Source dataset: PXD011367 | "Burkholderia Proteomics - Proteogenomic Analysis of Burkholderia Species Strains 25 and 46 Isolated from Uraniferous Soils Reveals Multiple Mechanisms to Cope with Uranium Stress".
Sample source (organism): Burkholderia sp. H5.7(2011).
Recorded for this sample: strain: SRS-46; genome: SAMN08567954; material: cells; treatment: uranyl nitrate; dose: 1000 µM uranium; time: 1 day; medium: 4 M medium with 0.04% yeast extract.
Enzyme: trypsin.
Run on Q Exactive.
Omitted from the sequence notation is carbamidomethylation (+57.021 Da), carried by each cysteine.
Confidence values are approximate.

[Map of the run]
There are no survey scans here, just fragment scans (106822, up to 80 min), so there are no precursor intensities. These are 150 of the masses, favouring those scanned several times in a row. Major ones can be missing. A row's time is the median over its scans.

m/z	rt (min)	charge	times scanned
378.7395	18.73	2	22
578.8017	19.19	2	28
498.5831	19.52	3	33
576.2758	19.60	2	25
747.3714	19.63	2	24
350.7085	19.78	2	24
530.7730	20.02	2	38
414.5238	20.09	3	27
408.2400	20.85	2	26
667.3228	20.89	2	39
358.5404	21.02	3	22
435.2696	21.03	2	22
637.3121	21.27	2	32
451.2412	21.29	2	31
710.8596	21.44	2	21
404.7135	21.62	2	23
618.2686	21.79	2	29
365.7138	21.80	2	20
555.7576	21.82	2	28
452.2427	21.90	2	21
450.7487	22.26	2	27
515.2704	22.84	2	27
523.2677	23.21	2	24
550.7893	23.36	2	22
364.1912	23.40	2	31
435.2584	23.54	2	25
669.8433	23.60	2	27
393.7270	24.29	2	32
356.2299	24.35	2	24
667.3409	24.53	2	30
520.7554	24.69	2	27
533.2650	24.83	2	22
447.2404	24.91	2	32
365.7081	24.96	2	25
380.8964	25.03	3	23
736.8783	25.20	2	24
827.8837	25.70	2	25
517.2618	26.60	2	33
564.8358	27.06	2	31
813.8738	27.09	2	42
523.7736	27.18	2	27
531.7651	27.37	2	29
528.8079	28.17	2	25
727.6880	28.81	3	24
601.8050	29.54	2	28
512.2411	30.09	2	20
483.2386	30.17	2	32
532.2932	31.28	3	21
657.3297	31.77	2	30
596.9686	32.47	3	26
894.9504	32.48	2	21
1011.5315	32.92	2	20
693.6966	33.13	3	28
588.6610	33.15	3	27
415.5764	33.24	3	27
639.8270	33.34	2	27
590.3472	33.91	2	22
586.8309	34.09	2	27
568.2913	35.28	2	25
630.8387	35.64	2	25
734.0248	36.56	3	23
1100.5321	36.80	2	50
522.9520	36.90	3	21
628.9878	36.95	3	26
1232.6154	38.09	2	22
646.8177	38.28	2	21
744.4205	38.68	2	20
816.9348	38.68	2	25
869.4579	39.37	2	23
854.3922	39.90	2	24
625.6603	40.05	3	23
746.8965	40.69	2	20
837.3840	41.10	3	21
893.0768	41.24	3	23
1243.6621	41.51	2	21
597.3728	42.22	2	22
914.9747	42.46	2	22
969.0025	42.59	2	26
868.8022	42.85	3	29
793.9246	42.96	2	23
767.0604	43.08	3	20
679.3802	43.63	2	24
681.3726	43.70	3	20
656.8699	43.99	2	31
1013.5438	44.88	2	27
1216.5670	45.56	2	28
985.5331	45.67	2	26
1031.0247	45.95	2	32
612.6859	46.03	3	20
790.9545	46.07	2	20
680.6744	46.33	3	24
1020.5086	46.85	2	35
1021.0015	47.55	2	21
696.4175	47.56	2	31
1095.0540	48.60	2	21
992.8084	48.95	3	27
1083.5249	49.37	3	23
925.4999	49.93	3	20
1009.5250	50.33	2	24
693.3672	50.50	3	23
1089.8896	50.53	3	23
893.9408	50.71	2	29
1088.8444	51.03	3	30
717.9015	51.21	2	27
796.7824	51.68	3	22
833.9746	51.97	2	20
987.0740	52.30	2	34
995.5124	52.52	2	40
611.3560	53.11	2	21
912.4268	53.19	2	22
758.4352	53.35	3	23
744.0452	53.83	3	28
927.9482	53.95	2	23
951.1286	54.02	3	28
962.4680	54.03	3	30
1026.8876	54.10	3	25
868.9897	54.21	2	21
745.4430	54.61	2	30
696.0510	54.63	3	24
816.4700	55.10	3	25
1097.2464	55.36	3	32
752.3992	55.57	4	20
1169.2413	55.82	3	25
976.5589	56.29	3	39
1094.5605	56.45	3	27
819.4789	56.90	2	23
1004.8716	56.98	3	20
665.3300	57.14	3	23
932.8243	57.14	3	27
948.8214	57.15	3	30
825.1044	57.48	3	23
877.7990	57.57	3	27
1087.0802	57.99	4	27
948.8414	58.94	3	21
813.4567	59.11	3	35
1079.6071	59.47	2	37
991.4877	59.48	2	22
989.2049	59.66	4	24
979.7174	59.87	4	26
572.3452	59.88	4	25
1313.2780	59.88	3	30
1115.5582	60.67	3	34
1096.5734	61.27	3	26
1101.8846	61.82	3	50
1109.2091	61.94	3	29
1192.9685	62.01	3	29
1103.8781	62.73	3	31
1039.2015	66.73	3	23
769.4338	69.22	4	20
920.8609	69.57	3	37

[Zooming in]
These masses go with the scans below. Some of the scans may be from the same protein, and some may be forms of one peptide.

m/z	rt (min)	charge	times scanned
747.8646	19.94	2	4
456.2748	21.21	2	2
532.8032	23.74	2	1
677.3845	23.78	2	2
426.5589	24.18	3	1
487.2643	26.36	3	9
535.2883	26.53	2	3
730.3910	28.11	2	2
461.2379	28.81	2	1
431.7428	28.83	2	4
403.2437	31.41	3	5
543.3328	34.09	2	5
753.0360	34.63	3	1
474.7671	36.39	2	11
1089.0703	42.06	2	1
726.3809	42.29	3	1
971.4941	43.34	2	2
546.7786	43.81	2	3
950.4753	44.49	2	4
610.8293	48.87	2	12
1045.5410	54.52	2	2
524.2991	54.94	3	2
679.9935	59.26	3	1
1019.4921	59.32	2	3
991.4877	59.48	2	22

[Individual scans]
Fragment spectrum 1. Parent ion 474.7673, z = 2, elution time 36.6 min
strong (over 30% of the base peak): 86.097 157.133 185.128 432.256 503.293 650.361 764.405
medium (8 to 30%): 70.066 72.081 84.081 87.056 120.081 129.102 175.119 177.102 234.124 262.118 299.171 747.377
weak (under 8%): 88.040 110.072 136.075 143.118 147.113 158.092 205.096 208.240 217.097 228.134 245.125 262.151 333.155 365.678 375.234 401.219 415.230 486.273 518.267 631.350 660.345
Best match: ALNFAGLSR [99%]
Protein: Iron-containing redox enzyme family protein (WJ35_21700, A0A1B4LKG4, Burkholderia ubonensis)
Ions assigned: 86.097 -> imm L/I, 87.056 -> imm N, 120.081 -> imm F, 157.133 -> a2, 158.092 -> y1-NH3, 175.119 -> y1, 185.128 -> b2, 228.134 -> internal-LN, 234.124 -> internal-NF-CO, 245.125 -> y2-NH3, 262.118 -> internal-NF, 262.151 -> y2, 299.171 -> b3, 333.155 -> internal-NFA, 375.234 -> y3, 415.230 -> y4-NH3, 432.256 -> y4, 503.293 -> y5, 650.361 -> y6, 747.377 -> y7-NH3, 764.405 -> y7

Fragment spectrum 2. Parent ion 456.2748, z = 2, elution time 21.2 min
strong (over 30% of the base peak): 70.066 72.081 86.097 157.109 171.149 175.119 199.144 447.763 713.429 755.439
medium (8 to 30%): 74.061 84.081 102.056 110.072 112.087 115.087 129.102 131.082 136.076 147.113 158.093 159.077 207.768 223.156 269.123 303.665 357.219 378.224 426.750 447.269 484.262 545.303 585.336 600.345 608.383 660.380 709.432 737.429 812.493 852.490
Best match: RPLVAAER [99%]
Protein: Uncharacterized protein (C5615_17885, A0A2S8IQJ2, Burkholderia cepacia)
Ions assigned: 70.066 -> imm P, 72.081 -> imm V, 86.097 -> imm L/I, 102.056 -> imm E, 112.087 -> imm R-NH3, 157.109 -> y1-H2O, 158.093 -> y1-NH3, 175.119 -> y1, 378.224 -> y7^2+, 447.269 -> precursor-H2O^2+, 447.763 -> precursor-NH3^2+, 545.303 -> y5, 608.383 -> b6, 709.432 -> a7, 737.429 -> b7, 755.439 -> y7

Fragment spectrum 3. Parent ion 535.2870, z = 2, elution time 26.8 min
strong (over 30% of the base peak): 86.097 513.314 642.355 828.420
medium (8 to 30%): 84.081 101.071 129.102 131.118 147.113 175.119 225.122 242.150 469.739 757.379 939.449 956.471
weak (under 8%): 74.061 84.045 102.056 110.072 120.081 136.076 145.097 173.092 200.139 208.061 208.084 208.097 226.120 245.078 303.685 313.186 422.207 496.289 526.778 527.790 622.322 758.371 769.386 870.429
Best match: IQADEPQLR [99%]
Protein: Uncharacterized protein (C5615_17885, A0A2S8IQJ2, Burkholderia cepacia)
Ions assigned: 84.045 -> imm E-H2O, 86.097 -> imm L/I, 101.071 -> imm Q, 102.056 -> imm E, 175.119 -> y1, 225.122 -> b2-NH3, 226.120 -> internal-PQ, 242.150 -> b2, 245.078 -> internal-DE, 313.186 -> b3, 469.739 -> y8-H2O^2+, 496.289 -> y4-NH3, 513.314 -> y4, 526.778 -> precursor-NH3^2+, 642.355 -> y5, 757.379 -> y6, 828.420 -> y7, 939.449 -> y8-NH3, 956.471 -> y8

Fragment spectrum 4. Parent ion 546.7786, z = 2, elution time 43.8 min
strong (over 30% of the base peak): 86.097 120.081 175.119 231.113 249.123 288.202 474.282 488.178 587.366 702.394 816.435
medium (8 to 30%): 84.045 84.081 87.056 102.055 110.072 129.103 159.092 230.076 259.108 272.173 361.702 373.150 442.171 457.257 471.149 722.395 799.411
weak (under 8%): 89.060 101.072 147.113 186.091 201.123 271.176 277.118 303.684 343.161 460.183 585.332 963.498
Best match: EFNDLWIR [99%]
Protein: Uncharacterized protein (C5615_17885, A0A2S8IQJ2, Burkholderia cepacia)
Ions assigned: 84.045 -> imm E-H2O, 86.097 -> imm L/I, 87.056 -> imm N, 102.055 -> a1, 120.081 -> imm F, 159.092 -> imm W, 175.119 -> y1, 230.076 -> internal-ND, 249.123 -> a2, 259.108 -> b2-H2O, 271.176 -> y2-NH3, 277.118 -> b2, 288.202 -> y2, 343.161 -> internal-NDL, 373.150 -> b3-H2O, 457.257 -> y3-NH3, 474.282 -> y3, 488.178 -> b4-H2O, 587.366 -> y4, 702.394 -> y5, 799.411 -> y6-NH3, 816.435 -> y6, 963.498 -> y7

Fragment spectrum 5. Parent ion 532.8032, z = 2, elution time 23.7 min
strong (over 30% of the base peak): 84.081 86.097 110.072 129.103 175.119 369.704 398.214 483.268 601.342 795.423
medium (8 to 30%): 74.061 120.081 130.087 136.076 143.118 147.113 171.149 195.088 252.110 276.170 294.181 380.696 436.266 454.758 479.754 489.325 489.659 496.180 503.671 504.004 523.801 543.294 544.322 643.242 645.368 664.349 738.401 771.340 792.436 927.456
Best match: not identified

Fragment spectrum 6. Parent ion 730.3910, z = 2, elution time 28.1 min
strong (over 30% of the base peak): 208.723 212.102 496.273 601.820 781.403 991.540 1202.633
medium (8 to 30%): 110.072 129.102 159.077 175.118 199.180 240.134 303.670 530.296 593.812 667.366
Best match: ASVPNPINHQQVR [99%]
Protein: Uncharacterized protein (C5615_17885, A0A2S8IQJ2, Burkholderia cepacia)
Ions assigned: 110.072 -> imm H, 159.077 -> b2, 175.118 -> y1, 212.102 -> internal-PN, 240.134 -> b3-H2O, 496.273 -> y8^2+, 601.820 -> y10^2+, 667.366 -> y5, 781.403 -> y6, 991.540 -> y8, 1202.633 -> y10

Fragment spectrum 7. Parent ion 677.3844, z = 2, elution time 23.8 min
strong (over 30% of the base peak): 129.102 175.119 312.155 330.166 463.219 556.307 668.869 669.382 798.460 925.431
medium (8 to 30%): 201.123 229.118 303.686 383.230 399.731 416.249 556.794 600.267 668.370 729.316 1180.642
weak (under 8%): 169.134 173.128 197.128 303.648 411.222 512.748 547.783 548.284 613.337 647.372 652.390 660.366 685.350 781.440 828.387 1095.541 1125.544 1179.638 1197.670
Best match: KIQADEPQLRR [90%]
Protein: Uncharacterized protein (C5615_17885, A0A2S8IQJ2, Burkholderia cepacia)
Ions assigned: 175.119 -> y1, 399.731 -> y6^2+, 547.783 -> y9-H2O^2+, 548.284 -> y9-NH3^2+, 556.307 -> b5, 556.794 -> y9^2+, 613.337 -> y10^2+, 652.390 -> y5-NH3, 668.370 -> precursor-H2O^2+, 668.869 -> precursor-NH3^2+, 685.350 -> b6, 781.440 -> y6-NH3, 798.460 -> y6, 1095.541 -> y9-NH3, 1179.638 -> b10

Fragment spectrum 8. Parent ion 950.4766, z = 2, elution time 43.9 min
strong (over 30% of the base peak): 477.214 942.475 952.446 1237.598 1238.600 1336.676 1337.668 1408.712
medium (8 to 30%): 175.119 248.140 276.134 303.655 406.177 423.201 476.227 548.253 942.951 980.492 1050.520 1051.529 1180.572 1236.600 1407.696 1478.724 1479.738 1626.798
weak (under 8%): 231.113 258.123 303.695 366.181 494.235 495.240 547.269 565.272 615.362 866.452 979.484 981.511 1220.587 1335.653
Best match: QFFAAVGEANSYGALAQR [99%]
Protein: Uncharacterized protein (C5615_17885, A0A2S8IQJ2, Burkholderia cepacia)
Ions assigned: 175.119 -> y1, 248.140 -> a2, 258.123 -> b2-H2O, 276.134 -> b2, 366.181 -> internal-FFA, 406.177 -> b3-NH3, 423.201 -> b3, 476.227 -> b4-H2O, 477.214 -> b4-NH3, 494.235 -> b4, 547.269 -> b5-H2O, 548.253 -> b5-NH3, 565.272 -> b5, 615.362 -> y6, 979.484 -> y9, 1050.520 -> y10, 1236.600 -> y12, 1335.653 -> y13

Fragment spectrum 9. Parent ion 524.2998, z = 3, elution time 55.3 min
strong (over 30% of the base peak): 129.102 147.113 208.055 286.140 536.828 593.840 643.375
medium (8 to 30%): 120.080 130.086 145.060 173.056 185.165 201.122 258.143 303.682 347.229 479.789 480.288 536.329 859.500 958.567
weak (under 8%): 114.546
Best match: DGLVDIVNRLESLK [99%]
Protein: Uncharacterized protein (C5615_17885, A0A2S8IQJ2, Burkholderia cepacia)
Ions assigned: 129.102 -> y1-H2O, 130.086 -> y1-NH3, 145.060 -> a2, 147.113 -> y1, 173.056 -> b2, 201.122 -> internal-SL, 258.143 -> a3, 286.140 -> b3, 347.229 -> y3, 479.789 -> y8^2+, 480.288 -> y8^2+ 13C, 536.329 -> y9^2+, 593.840 -> y10^2+, 643.375 -> y11^2+, 859.500 -> y7, 958.567 -> y8

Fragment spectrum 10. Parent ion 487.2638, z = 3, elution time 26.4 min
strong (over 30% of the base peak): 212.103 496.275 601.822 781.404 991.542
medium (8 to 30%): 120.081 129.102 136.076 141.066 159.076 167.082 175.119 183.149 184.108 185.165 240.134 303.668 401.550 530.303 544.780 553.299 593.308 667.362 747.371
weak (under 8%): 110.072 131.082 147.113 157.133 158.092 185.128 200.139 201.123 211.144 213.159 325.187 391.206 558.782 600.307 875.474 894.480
The same neutral mass as scan 6, at another charge, but 2 min earlier. Shared peaks include scan 6's b2, y1, y5, y6, y8, y8^2+ and y10^2+.
Best match: ASVPNPINHQQVR [99%]
Protein: Uncharacterized protein (C5615_17885, A0A2S8IQJ2, Burkholderia cepacia)
Ions assigned: 110.072 -> imm H, 131.082 -> a2, 141.066 -> b2-H2O, 158.092 -> y1-NH3, 159.076 -> b2, 175.119 -> y1, 183.149 -> internal-PI-CO, 184.108 -> internal-PN-CO, 211.144 -> internal-PI, 212.103 -> internal-PN, 240.134 -> b3-H2O, 325.187 -> internal-NPI, 391.206 -> y6^2+, 401.550 -> y10^3+, 496.275 -> y8^2+, 530.303 -> y4, 544.780 -> y9-NH3^2+, 553.299 -> y9^2+, 593.308 -> y10-NH3^2+, 601.822 -> y10^2+, 667.362 -> y5, 781.404 -> y6, 894.480 -> y7, 991.542 -> y8

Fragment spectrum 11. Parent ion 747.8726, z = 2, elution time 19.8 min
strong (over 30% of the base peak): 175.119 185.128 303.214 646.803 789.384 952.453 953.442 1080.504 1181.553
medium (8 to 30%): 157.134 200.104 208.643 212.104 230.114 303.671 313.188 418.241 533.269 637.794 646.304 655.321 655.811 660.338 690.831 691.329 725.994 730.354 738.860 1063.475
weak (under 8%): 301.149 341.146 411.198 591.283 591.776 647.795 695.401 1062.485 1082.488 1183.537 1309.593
Best match: unassigned

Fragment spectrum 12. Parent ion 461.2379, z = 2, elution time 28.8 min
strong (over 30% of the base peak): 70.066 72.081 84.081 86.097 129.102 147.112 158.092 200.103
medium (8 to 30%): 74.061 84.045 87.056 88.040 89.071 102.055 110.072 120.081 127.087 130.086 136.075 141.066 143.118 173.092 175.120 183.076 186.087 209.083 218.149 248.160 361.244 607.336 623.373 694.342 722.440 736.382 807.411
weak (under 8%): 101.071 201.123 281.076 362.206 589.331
Best match: NAEEFLAK [99%]
Protein: Alkylhydroperoxidase (VL15_10250, A0A0J5X6D7, Burkholderia cepacia)
Ions assigned: 84.045 -> imm E-H2O, 84.081 -> imm K-NH3, 86.097 -> imm L/I, 87.056 -> a1, 102.055 -> imm E, 120.081 -> imm F, 129.102 -> y1-H2O, 130.086 -> y1-NH3, 147.112 -> y1, 158.092 -> a2, 186.087 -> b2, 201.123 -> y2-NH3, 218.149 -> y2, 589.331 -> y5-H2O, 607.336 -> y5, 736.382 -> y6, 807.411 -> y7

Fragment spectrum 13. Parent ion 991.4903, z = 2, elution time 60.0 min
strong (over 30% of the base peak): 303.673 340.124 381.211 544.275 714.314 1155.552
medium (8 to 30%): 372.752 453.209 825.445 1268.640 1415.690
Best match: unidentified

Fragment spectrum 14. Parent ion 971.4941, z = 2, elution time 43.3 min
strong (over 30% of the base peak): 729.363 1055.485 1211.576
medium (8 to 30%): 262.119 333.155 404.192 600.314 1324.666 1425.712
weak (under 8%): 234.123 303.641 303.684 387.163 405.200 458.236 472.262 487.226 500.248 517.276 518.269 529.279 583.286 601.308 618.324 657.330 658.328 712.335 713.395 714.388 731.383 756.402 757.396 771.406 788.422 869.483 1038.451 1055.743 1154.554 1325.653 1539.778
Best match: NFAAITLGVPGGDPNTAGNR [99%]
Protein: Uncharacterized protein (C5615_17885, A0A2S8IQJ2, Burkholderia cepacia)
Ions assigned: 234.123 -> a2, 262.119 -> b2, 333.155 -> b3, 387.163 -> b4-NH3, 404.192 -> b4, 500.248 -> b5-NH3, 517.276 -> b5, 518.269 -> y5, 600.314 -> b6-H2O, 618.324 -> b6, 712.335 -> y7-NH3, 713.395 -> b7-H2O, 714.388 -> b7-NH3, 729.363 -> y7, 771.406 -> b8-NH3, 788.422 -> b8, 869.483 -> b9-H2O, 1038.451 -> y11-NH3, 1055.485 -> y11, 1154.554 -> y12, 1211.576 -> y13, 1324.666 -> y14, 1425.712 -> y15

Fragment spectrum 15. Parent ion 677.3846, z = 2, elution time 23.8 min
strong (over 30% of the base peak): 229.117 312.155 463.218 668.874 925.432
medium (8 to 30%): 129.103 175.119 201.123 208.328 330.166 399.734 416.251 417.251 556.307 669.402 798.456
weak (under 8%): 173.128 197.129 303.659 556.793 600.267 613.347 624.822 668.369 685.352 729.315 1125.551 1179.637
The same precursor as scan 7 and at about the same time. Recurring here: scan 7's b5, b6, b10, y1, y6, y6^2+, y9^2+ and y10^2+.
Best match: KIQADEPQLRR [85%] or none of these [15%]
Protein: Uncharacterized protein (C5615_17885, A0A2S8IQJ2, Burkholderia cepacia)
Ions assigned: 175.119 -> y1, 399.734 -> y6^2+, 556.307 -> b5, 556.793 -> y9^2+, 613.347 -> y10^2+, 668.369 -> precursor-H2O^2+, 668.874 -> precursor-NH3^2+, 669.402 -> y5, 685.352 -> b6, 798.456 -> y6, 1179.637 -> b10

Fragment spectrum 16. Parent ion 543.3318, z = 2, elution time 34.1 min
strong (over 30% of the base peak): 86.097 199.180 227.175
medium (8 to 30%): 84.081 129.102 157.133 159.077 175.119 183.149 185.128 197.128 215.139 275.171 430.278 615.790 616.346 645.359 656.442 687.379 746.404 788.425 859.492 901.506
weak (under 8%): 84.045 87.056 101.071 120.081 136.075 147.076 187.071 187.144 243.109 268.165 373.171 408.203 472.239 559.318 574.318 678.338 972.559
Best match: no peptide assigned

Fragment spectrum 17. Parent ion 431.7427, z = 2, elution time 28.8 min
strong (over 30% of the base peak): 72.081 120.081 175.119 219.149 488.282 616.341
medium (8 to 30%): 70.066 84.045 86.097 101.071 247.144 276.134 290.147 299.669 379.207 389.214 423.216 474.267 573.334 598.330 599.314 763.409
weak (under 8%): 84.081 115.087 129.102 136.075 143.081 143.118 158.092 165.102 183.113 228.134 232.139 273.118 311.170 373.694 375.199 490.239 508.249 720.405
Best match: VFQVVDR [99%]
Protein: Uncharacterized protein (C5615_17885, A0A2S8IQJ2, Burkholderia cepacia)
Ions assigned: 72.081 -> imm V, 84.045 -> imm Q-NH3, 101.071 -> imm Q, 120.081 -> imm F, 158.092 -> y1-NH3, 175.119 -> y1, 219.149 -> a2, 228.134 -> internal-QV, 247.144 -> b2, 273.118 -> y2-NH3, 276.134 -> internal-FQ, 290.147 -> y2, 299.669 -> y5-H2O^2+, 373.694 -> y6-NH3^2+, 375.199 -> b3, 389.214 -> y3, 474.267 -> b4, 488.282 -> y4, 573.334 -> b5, 598.330 -> y5-H2O, 599.314 -> y5-NH3, 616.341 -> y5, 763.409 -> y6

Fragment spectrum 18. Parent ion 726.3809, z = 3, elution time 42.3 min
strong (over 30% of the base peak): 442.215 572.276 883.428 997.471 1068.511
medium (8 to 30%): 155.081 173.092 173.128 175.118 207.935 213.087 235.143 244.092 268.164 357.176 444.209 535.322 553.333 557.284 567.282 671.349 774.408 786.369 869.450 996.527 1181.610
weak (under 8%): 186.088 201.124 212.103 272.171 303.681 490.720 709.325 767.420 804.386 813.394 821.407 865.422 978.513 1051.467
Best match: ATGPLLSIDQIANPDVSSNHK [99%]
Protein: Uncharacterized protein (C5615_17885, A0A2S8IQJ2, Burkholderia cepacia)
Ions assigned: 155.081 -> b2-H2O, 173.092 -> b2, 173.128 -> internal-LS-CO, 186.088 -> internal-AN, 201.124 -> internal-LS, 212.103 -> b3-H2O, 213.087 -> internal-PD, 244.092 -> internal-DQ, 268.164 -> internal-GPL, 357.176 -> internal-IDQ, 442.215 -> y8^2+, 444.209 -> internal-SIDQ, 490.720 -> y9-NH3^2+, 535.322 -> b6-H2O, 553.333 -> b6, 572.276 -> y5, 671.349 -> y6, 786.369 -> y7, 804.386 -> y15-NH3^2+, 865.422 -> y8-H2O, 869.450 -> y16^2+, 883.428 -> y8, 978.513 -> b10-H2O, 996.527 -> b10, 997.471 -> y9, 1051.467 -> y10-NH3, 1068.511 -> y10, 1181.610 -> y11

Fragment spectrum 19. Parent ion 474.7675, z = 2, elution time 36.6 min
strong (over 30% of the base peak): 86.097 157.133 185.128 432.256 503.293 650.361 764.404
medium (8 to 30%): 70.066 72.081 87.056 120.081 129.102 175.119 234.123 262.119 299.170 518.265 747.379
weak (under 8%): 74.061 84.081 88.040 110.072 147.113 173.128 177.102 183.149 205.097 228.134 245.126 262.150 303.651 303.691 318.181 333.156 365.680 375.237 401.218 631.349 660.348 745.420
Same precursor as scan 1 and at about the same time. Shared peaks include that scan's b3, y1, y2, y3, y4, y5, y6 and y7.
Best match: ALNFAGLSR [99%]
Protein: Iron-containing redox enzyme family protein (WJ35_21700, A0A1B4LKG4, Burkholderia ubonensis)
Ions assigned: 86.097 -> imm L/I, 87.056 -> imm N, 120.081 -> imm F, 157.133 -> a2, 175.119 -> y1, 185.128 -> b2, 228.134 -> internal-LN, 234.123 -> internal-NF-CO, 245.126 -> y2-NH3, 262.119 -> internal-NF, 262.150 -> y2, 299.170 -> b3, 333.156 -> internal-NFA, 375.237 -> y3, 432.256 -> y4, 503.293 -> y5, 650.361 -> y6, 747.379 -> y7-NH3, 764.404 -> y7

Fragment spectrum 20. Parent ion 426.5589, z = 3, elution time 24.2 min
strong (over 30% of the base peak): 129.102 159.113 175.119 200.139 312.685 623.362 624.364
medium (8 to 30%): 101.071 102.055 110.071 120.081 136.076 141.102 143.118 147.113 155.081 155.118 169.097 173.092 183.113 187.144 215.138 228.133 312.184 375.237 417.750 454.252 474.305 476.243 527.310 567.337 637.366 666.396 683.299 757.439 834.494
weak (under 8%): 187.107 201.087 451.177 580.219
Best match: AEQDPAVLAHAR [99%]
Protein: Serine endopeptidase (WT26_27920, A0A1B4Q0J8, Burkholderia cepacia)
Ions assigned: 101.071 -> imm Q, 102.055 -> imm E, 110.071 -> imm H, 173.092 -> a2, 175.119 -> y1, 201.087 -> b2, 417.750 -> y8^2+, 454.252 -> y4, 567.337 -> y5, 834.494 -> y8

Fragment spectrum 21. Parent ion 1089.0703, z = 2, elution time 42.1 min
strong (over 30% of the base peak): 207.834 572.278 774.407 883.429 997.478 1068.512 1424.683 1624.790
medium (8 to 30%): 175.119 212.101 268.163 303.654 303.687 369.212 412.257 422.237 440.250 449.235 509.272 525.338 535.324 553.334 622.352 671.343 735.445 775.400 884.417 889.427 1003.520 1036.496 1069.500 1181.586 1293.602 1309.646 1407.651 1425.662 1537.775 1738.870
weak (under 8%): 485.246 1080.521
The same neutral mass as scan 18, in a different charge state and at about the same time. The peaks in common include that scan's b6, y5, y6, y8, y9, y10 and y11.
Best match: ATGPLLSIDQIANPDVSSNHK [99%]
Protein: Uncharacterized protein (C5615_17885, A0A2S8IQJ2, Burkholderia cepacia)
Ions assigned: 212.101 -> b3-H2O, 268.163 -> internal-GPL, 369.212 -> internal-TGPL, 412.257 -> a5, 422.237 -> b5-H2O, 440.250 -> b5, 485.246 -> y4, 525.338 -> a6, 535.324 -> b6-H2O, 553.334 -> b6, 572.278 -> y5, 622.352 -> b7-H2O, 671.343 -> y6, 735.445 -> b8-H2O, 883.429 -> y8, 997.478 -> y9, 1068.512 -> y10, 1181.586 -> y11, 1309.646 -> y12, 1407.651 -> y13-NH3, 1424.683 -> y13, 1537.775 -> y14, 1624.790 -> y15

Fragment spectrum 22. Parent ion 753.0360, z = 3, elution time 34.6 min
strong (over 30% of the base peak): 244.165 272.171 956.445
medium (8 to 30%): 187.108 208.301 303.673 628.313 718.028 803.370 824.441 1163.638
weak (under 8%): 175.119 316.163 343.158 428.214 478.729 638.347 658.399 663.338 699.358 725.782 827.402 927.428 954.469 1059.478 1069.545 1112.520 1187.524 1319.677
Best match: no confident match

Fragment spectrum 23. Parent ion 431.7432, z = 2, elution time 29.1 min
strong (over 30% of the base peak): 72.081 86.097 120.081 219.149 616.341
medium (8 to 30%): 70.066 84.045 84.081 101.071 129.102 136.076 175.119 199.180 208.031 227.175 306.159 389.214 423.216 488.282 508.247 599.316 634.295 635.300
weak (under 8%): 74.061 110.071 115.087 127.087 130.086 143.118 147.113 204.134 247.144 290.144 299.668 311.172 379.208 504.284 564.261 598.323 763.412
Same precursor as scan 17 and at about the same time. Recurring here: scan 17's b2, y1, y2, y3, y4, y5 and y6.
Best match: VFQVVDR [99%]
Protein: Uncharacterized protein (C5615_17885, A0A2S8IQJ2, Burkholderia cepacia)
Ions assigned: 72.081 -> imm V, 84.045 -> imm Q-NH3, 101.071 -> imm Q, 120.081 -> imm F, 175.119 -> y1, 219.149 -> a2, 247.144 -> b2, 290.144 -> y2, 299.668 -> y5-H2O^2+, 389.214 -> y3, 488.282 -> y4, 599.316 -> y5-NH3, 616.341 -> y5, 763.412 -> y6

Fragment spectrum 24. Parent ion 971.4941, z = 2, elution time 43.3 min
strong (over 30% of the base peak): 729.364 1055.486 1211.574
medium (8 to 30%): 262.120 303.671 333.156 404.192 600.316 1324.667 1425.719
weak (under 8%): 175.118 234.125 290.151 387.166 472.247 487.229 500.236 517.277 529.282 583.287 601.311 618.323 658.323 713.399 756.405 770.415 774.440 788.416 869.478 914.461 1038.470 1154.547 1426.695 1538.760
The same precursor as scan 14 and at about the same time. Shared peaks include scan 14's b5, b6, y7, y11, y12, y13, y14 and y15.
Best match: NFAAITLGVPGGDPNTAGNR [99%]
Protein: Uncharacterized protein (C5615_17885, A0A2S8IQJ2, Burkholderia cepacia)
Ions assigned: 175.118 -> y1, 234.125 -> a2, 262.120 -> b2, 290.151 -> internal-FAA, 333.156 -> b3, 387.166 -> b4-NH3, 404.192 -> b4, 517.277 -> b5, 600.316 -> b6-H2O, 618.323 -> b6, 713.399 -> b7-H2O, 729.364 -> y7, 770.415 -> b8-H2O, 869.478 -> b9-H2O, 914.461 -> y19^2+, 1038.470 -> y11-NH3, 1055.486 -> y11, 1154.547 -> y12, 1211.574 -> y13, 1324.667 -> y14, 1425.719 -> y15

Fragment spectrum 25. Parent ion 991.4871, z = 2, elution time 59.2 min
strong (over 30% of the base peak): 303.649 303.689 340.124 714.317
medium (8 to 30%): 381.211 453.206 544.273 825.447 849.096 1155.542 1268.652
Best match: no reliable match

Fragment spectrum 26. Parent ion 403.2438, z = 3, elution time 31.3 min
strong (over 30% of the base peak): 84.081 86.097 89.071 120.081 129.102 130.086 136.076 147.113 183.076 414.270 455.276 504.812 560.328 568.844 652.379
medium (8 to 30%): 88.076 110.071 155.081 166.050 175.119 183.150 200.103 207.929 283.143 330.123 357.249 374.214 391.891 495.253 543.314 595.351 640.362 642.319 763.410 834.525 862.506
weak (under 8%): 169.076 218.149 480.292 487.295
Best match: AQLPDGLVGPLK [75%] or none of these [25%]
Protein: Iron-containing redox enzyme family protein (WJ35_21700, A0A1B4LKG4, Burkholderia ubonensis), if the peptide is right
Ions assigned: 84.081 -> imm K-NH3, 86.097 -> imm L/I, 129.102 -> y1-H2O, 130.086 -> y1-NH3, 147.113 -> y1, 155.081 -> internal-GP, 183.076 -> b2-NH3, 200.103 -> b2, 357.249 -> y3, 414.270 -> y4, 504.812 -> y10^2+, 560.328 -> y11-NH3^2+

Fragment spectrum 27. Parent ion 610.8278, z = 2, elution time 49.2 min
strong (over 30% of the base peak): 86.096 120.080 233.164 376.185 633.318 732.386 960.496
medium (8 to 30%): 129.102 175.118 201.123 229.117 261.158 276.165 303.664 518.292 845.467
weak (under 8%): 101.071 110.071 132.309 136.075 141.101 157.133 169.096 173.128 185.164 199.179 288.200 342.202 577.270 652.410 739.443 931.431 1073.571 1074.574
Best match: FLDLVDLETR [99%]
Protein: Uncharacterized protein (C5615_17885, A0A2S8IQJ2, Burkholderia cepacia)
Ions assigned: 86.096 -> imm L/I, 120.080 -> imm F, 175.118 -> y1, 201.123 -> internal-LD-CO, 229.117 -> internal-LD, 233.164 -> a2, 261.158 -> b2, 276.165 -> y2, 342.202 -> internal-LDL, 376.185 -> b3, 518.292 -> y4, 633.318 -> y5, 732.386 -> y6, 845.467 -> y7, 960.496 -> y8, 1073.571 -> y9, 1074.574 -> y9 13C

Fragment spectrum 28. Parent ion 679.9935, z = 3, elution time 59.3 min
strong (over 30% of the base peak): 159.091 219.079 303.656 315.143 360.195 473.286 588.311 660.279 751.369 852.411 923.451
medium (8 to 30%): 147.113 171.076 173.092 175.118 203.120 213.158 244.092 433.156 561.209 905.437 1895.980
Best match: DMWQVIDQVATYDLGGAR [99%]
Protein: Uncharacterized protein (C5615_17885, A0A2S8IQJ2, Burkholderia cepacia)
Ions assigned: 159.091 -> imm W, 173.092 -> internal-AT, 175.118 -> y1, 213.158 -> internal-VI, 219.079 -> a2, 244.092 -> internal-DQ, 315.143 -> internal-WQ, 360.195 -> y4, 433.156 -> b3, 473.286 -> y5, 561.209 -> b4, 588.311 -> y6, 660.279 -> b5, 751.369 -> y7, 852.411 -> y8, 905.437 -> y9-H2O, 923.451 -> y9

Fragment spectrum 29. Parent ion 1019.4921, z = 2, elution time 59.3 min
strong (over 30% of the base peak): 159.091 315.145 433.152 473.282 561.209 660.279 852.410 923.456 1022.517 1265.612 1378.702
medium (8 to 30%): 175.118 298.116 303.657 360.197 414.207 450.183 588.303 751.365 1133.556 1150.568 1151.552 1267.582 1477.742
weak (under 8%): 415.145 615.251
The same neutral mass as scan 28, in a different charge state and at about the same time. Shared peaks include that scan's b5, y1, y4, y5, y6, y7, y8 and y9.
Best match: DMWQVIDQVATYDLGGAR [99%]
Protein: Uncharacterized protein (C5615_17885, A0A2S8IQJ2, Burkholderia cepacia)
Ions assigned: 159.091 -> imm W, 175.118 -> y1, 315.145 -> internal-WQ, 360.197 -> y4, 415.145 -> b3-H2O, 433.152 -> b3, 473.282 -> y5, 561.209 -> b4, 588.303 -> y6, 660.279 -> b5, 751.365 -> y7, 852.410 -> y8, 923.456 -> y9, 1022.517 -> y10, 1133.556 -> y11-NH3, 1150.568 -> y11, 1265.612 -> y12, 1378.702 -> y13, 1477.742 -> y14

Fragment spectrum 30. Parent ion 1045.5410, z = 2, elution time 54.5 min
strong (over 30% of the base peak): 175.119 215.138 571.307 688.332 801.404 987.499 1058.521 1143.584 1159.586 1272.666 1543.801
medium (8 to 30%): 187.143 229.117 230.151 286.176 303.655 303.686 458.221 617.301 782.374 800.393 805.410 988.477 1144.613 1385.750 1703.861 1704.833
Best match: TLATCGTIITAWLANNVDR [99%]
Protein: Uncharacterized protein (C5615_17885, A0A2S8IQJ2, Burkholderia cepacia)
Ions assigned: 175.119 -> y1, 187.143 -> a2, 215.138 -> b2, 286.176 -> b3, 617.301 -> y5, 688.332 -> y6, 800.393 -> b8-H2O, 987.499 -> y8, 1058.521 -> y9, 1159.586 -> y10, 1272.666 -> y11, 1385.750 -> y12, 1543.801 -> y14, 1703.861 -> y15

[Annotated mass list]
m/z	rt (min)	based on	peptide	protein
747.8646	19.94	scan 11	no label	-
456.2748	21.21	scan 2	RPLVAAER	Uncharacterized protein (A0A2S8IQJ2)
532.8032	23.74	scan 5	no label	-
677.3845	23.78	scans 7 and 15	KIQADEPQLRR	Uncharacterized protein (A0A2S8IQJ2)
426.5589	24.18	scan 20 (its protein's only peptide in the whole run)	AEQDPAVLAHAR	Serine endopeptidase (A0A1B4Q0J8) (rests on one peptide)
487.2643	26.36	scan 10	ASVPNPINHQQVR	Uncharacterized protein (A0A2S8IQJ2)
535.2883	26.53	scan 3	IQADEPQLR	Uncharacterized protein (A0A2S8IQJ2)
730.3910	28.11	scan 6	ASVPNPINHQQVR	Uncharacterized protein (A0A2S8IQJ2)
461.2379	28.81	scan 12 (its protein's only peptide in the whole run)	NAEEFLAK	Alkylhydroperoxidase (A0A0J5X6D7) (rests on one peptide)
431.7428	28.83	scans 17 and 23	VFQVVDR	Uncharacterized protein (A0A2S8IQJ2)
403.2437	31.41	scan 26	AQLPDGLVGPLK (uncertain)	Iron-containing redox enzyme family protein (A0A1B4LKG4), if the peptide is right
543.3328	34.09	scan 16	no label	-
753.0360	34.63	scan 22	no label	-
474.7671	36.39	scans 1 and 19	ALNFAGLSR	Iron-containing redox enzyme family protein (A0A1B4LKG4)
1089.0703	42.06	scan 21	ATGPLLSIDQIANPDVSSNHK	Uncharacterized protein (A0A2S8IQJ2)
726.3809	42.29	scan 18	ATGPLLSIDQIANPDVSSNHK	Uncharacterized protein (A0A2S8IQJ2)
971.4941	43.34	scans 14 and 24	NFAAITLGVPGGDPNTAGNR	Uncharacterized protein (A0A2S8IQJ2)
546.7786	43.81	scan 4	EFNDLWIR	Uncharacterized protein (A0A2S8IQJ2)
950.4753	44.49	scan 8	QFFAAVGEANSYGALAQR	Uncharacterized protein (A0A2S8IQJ2)
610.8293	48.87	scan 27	FLDLVDLETR	Uncharacterized protein (A0A2S8IQJ2)
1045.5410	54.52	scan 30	TLATCGTIITAWLANNVDR	Uncharacterized protein (A0A2S8IQJ2)
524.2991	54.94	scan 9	DGLVDIVNRLESLK	Uncharacterized protein (A0A2S8IQJ2)
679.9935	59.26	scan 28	DMWQVIDQVATYDLGGAR	Uncharacterized protein (A0A2S8IQJ2)
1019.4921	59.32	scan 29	DMWQVIDQVATYDLGGAR	Uncharacterized protein (A0A2S8IQJ2)
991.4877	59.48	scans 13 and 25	no label	-

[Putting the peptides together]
- Scans 2, 3, 4, 6, 7, 8, 9, 10, 14, 15, 17, 18, 21, 23, 24, 27, 28, 29 and 30: 13 peptides of Uncharacterized protein (C5615_17885, A0A2S8IQJ2, Burkholderia cepacia). These scans cover residues 10-19, 22-43, 164-181, 219-229, 287-293, 332-359, 379-391, 440-457, 464-482 and 486-506 of its 599 residues.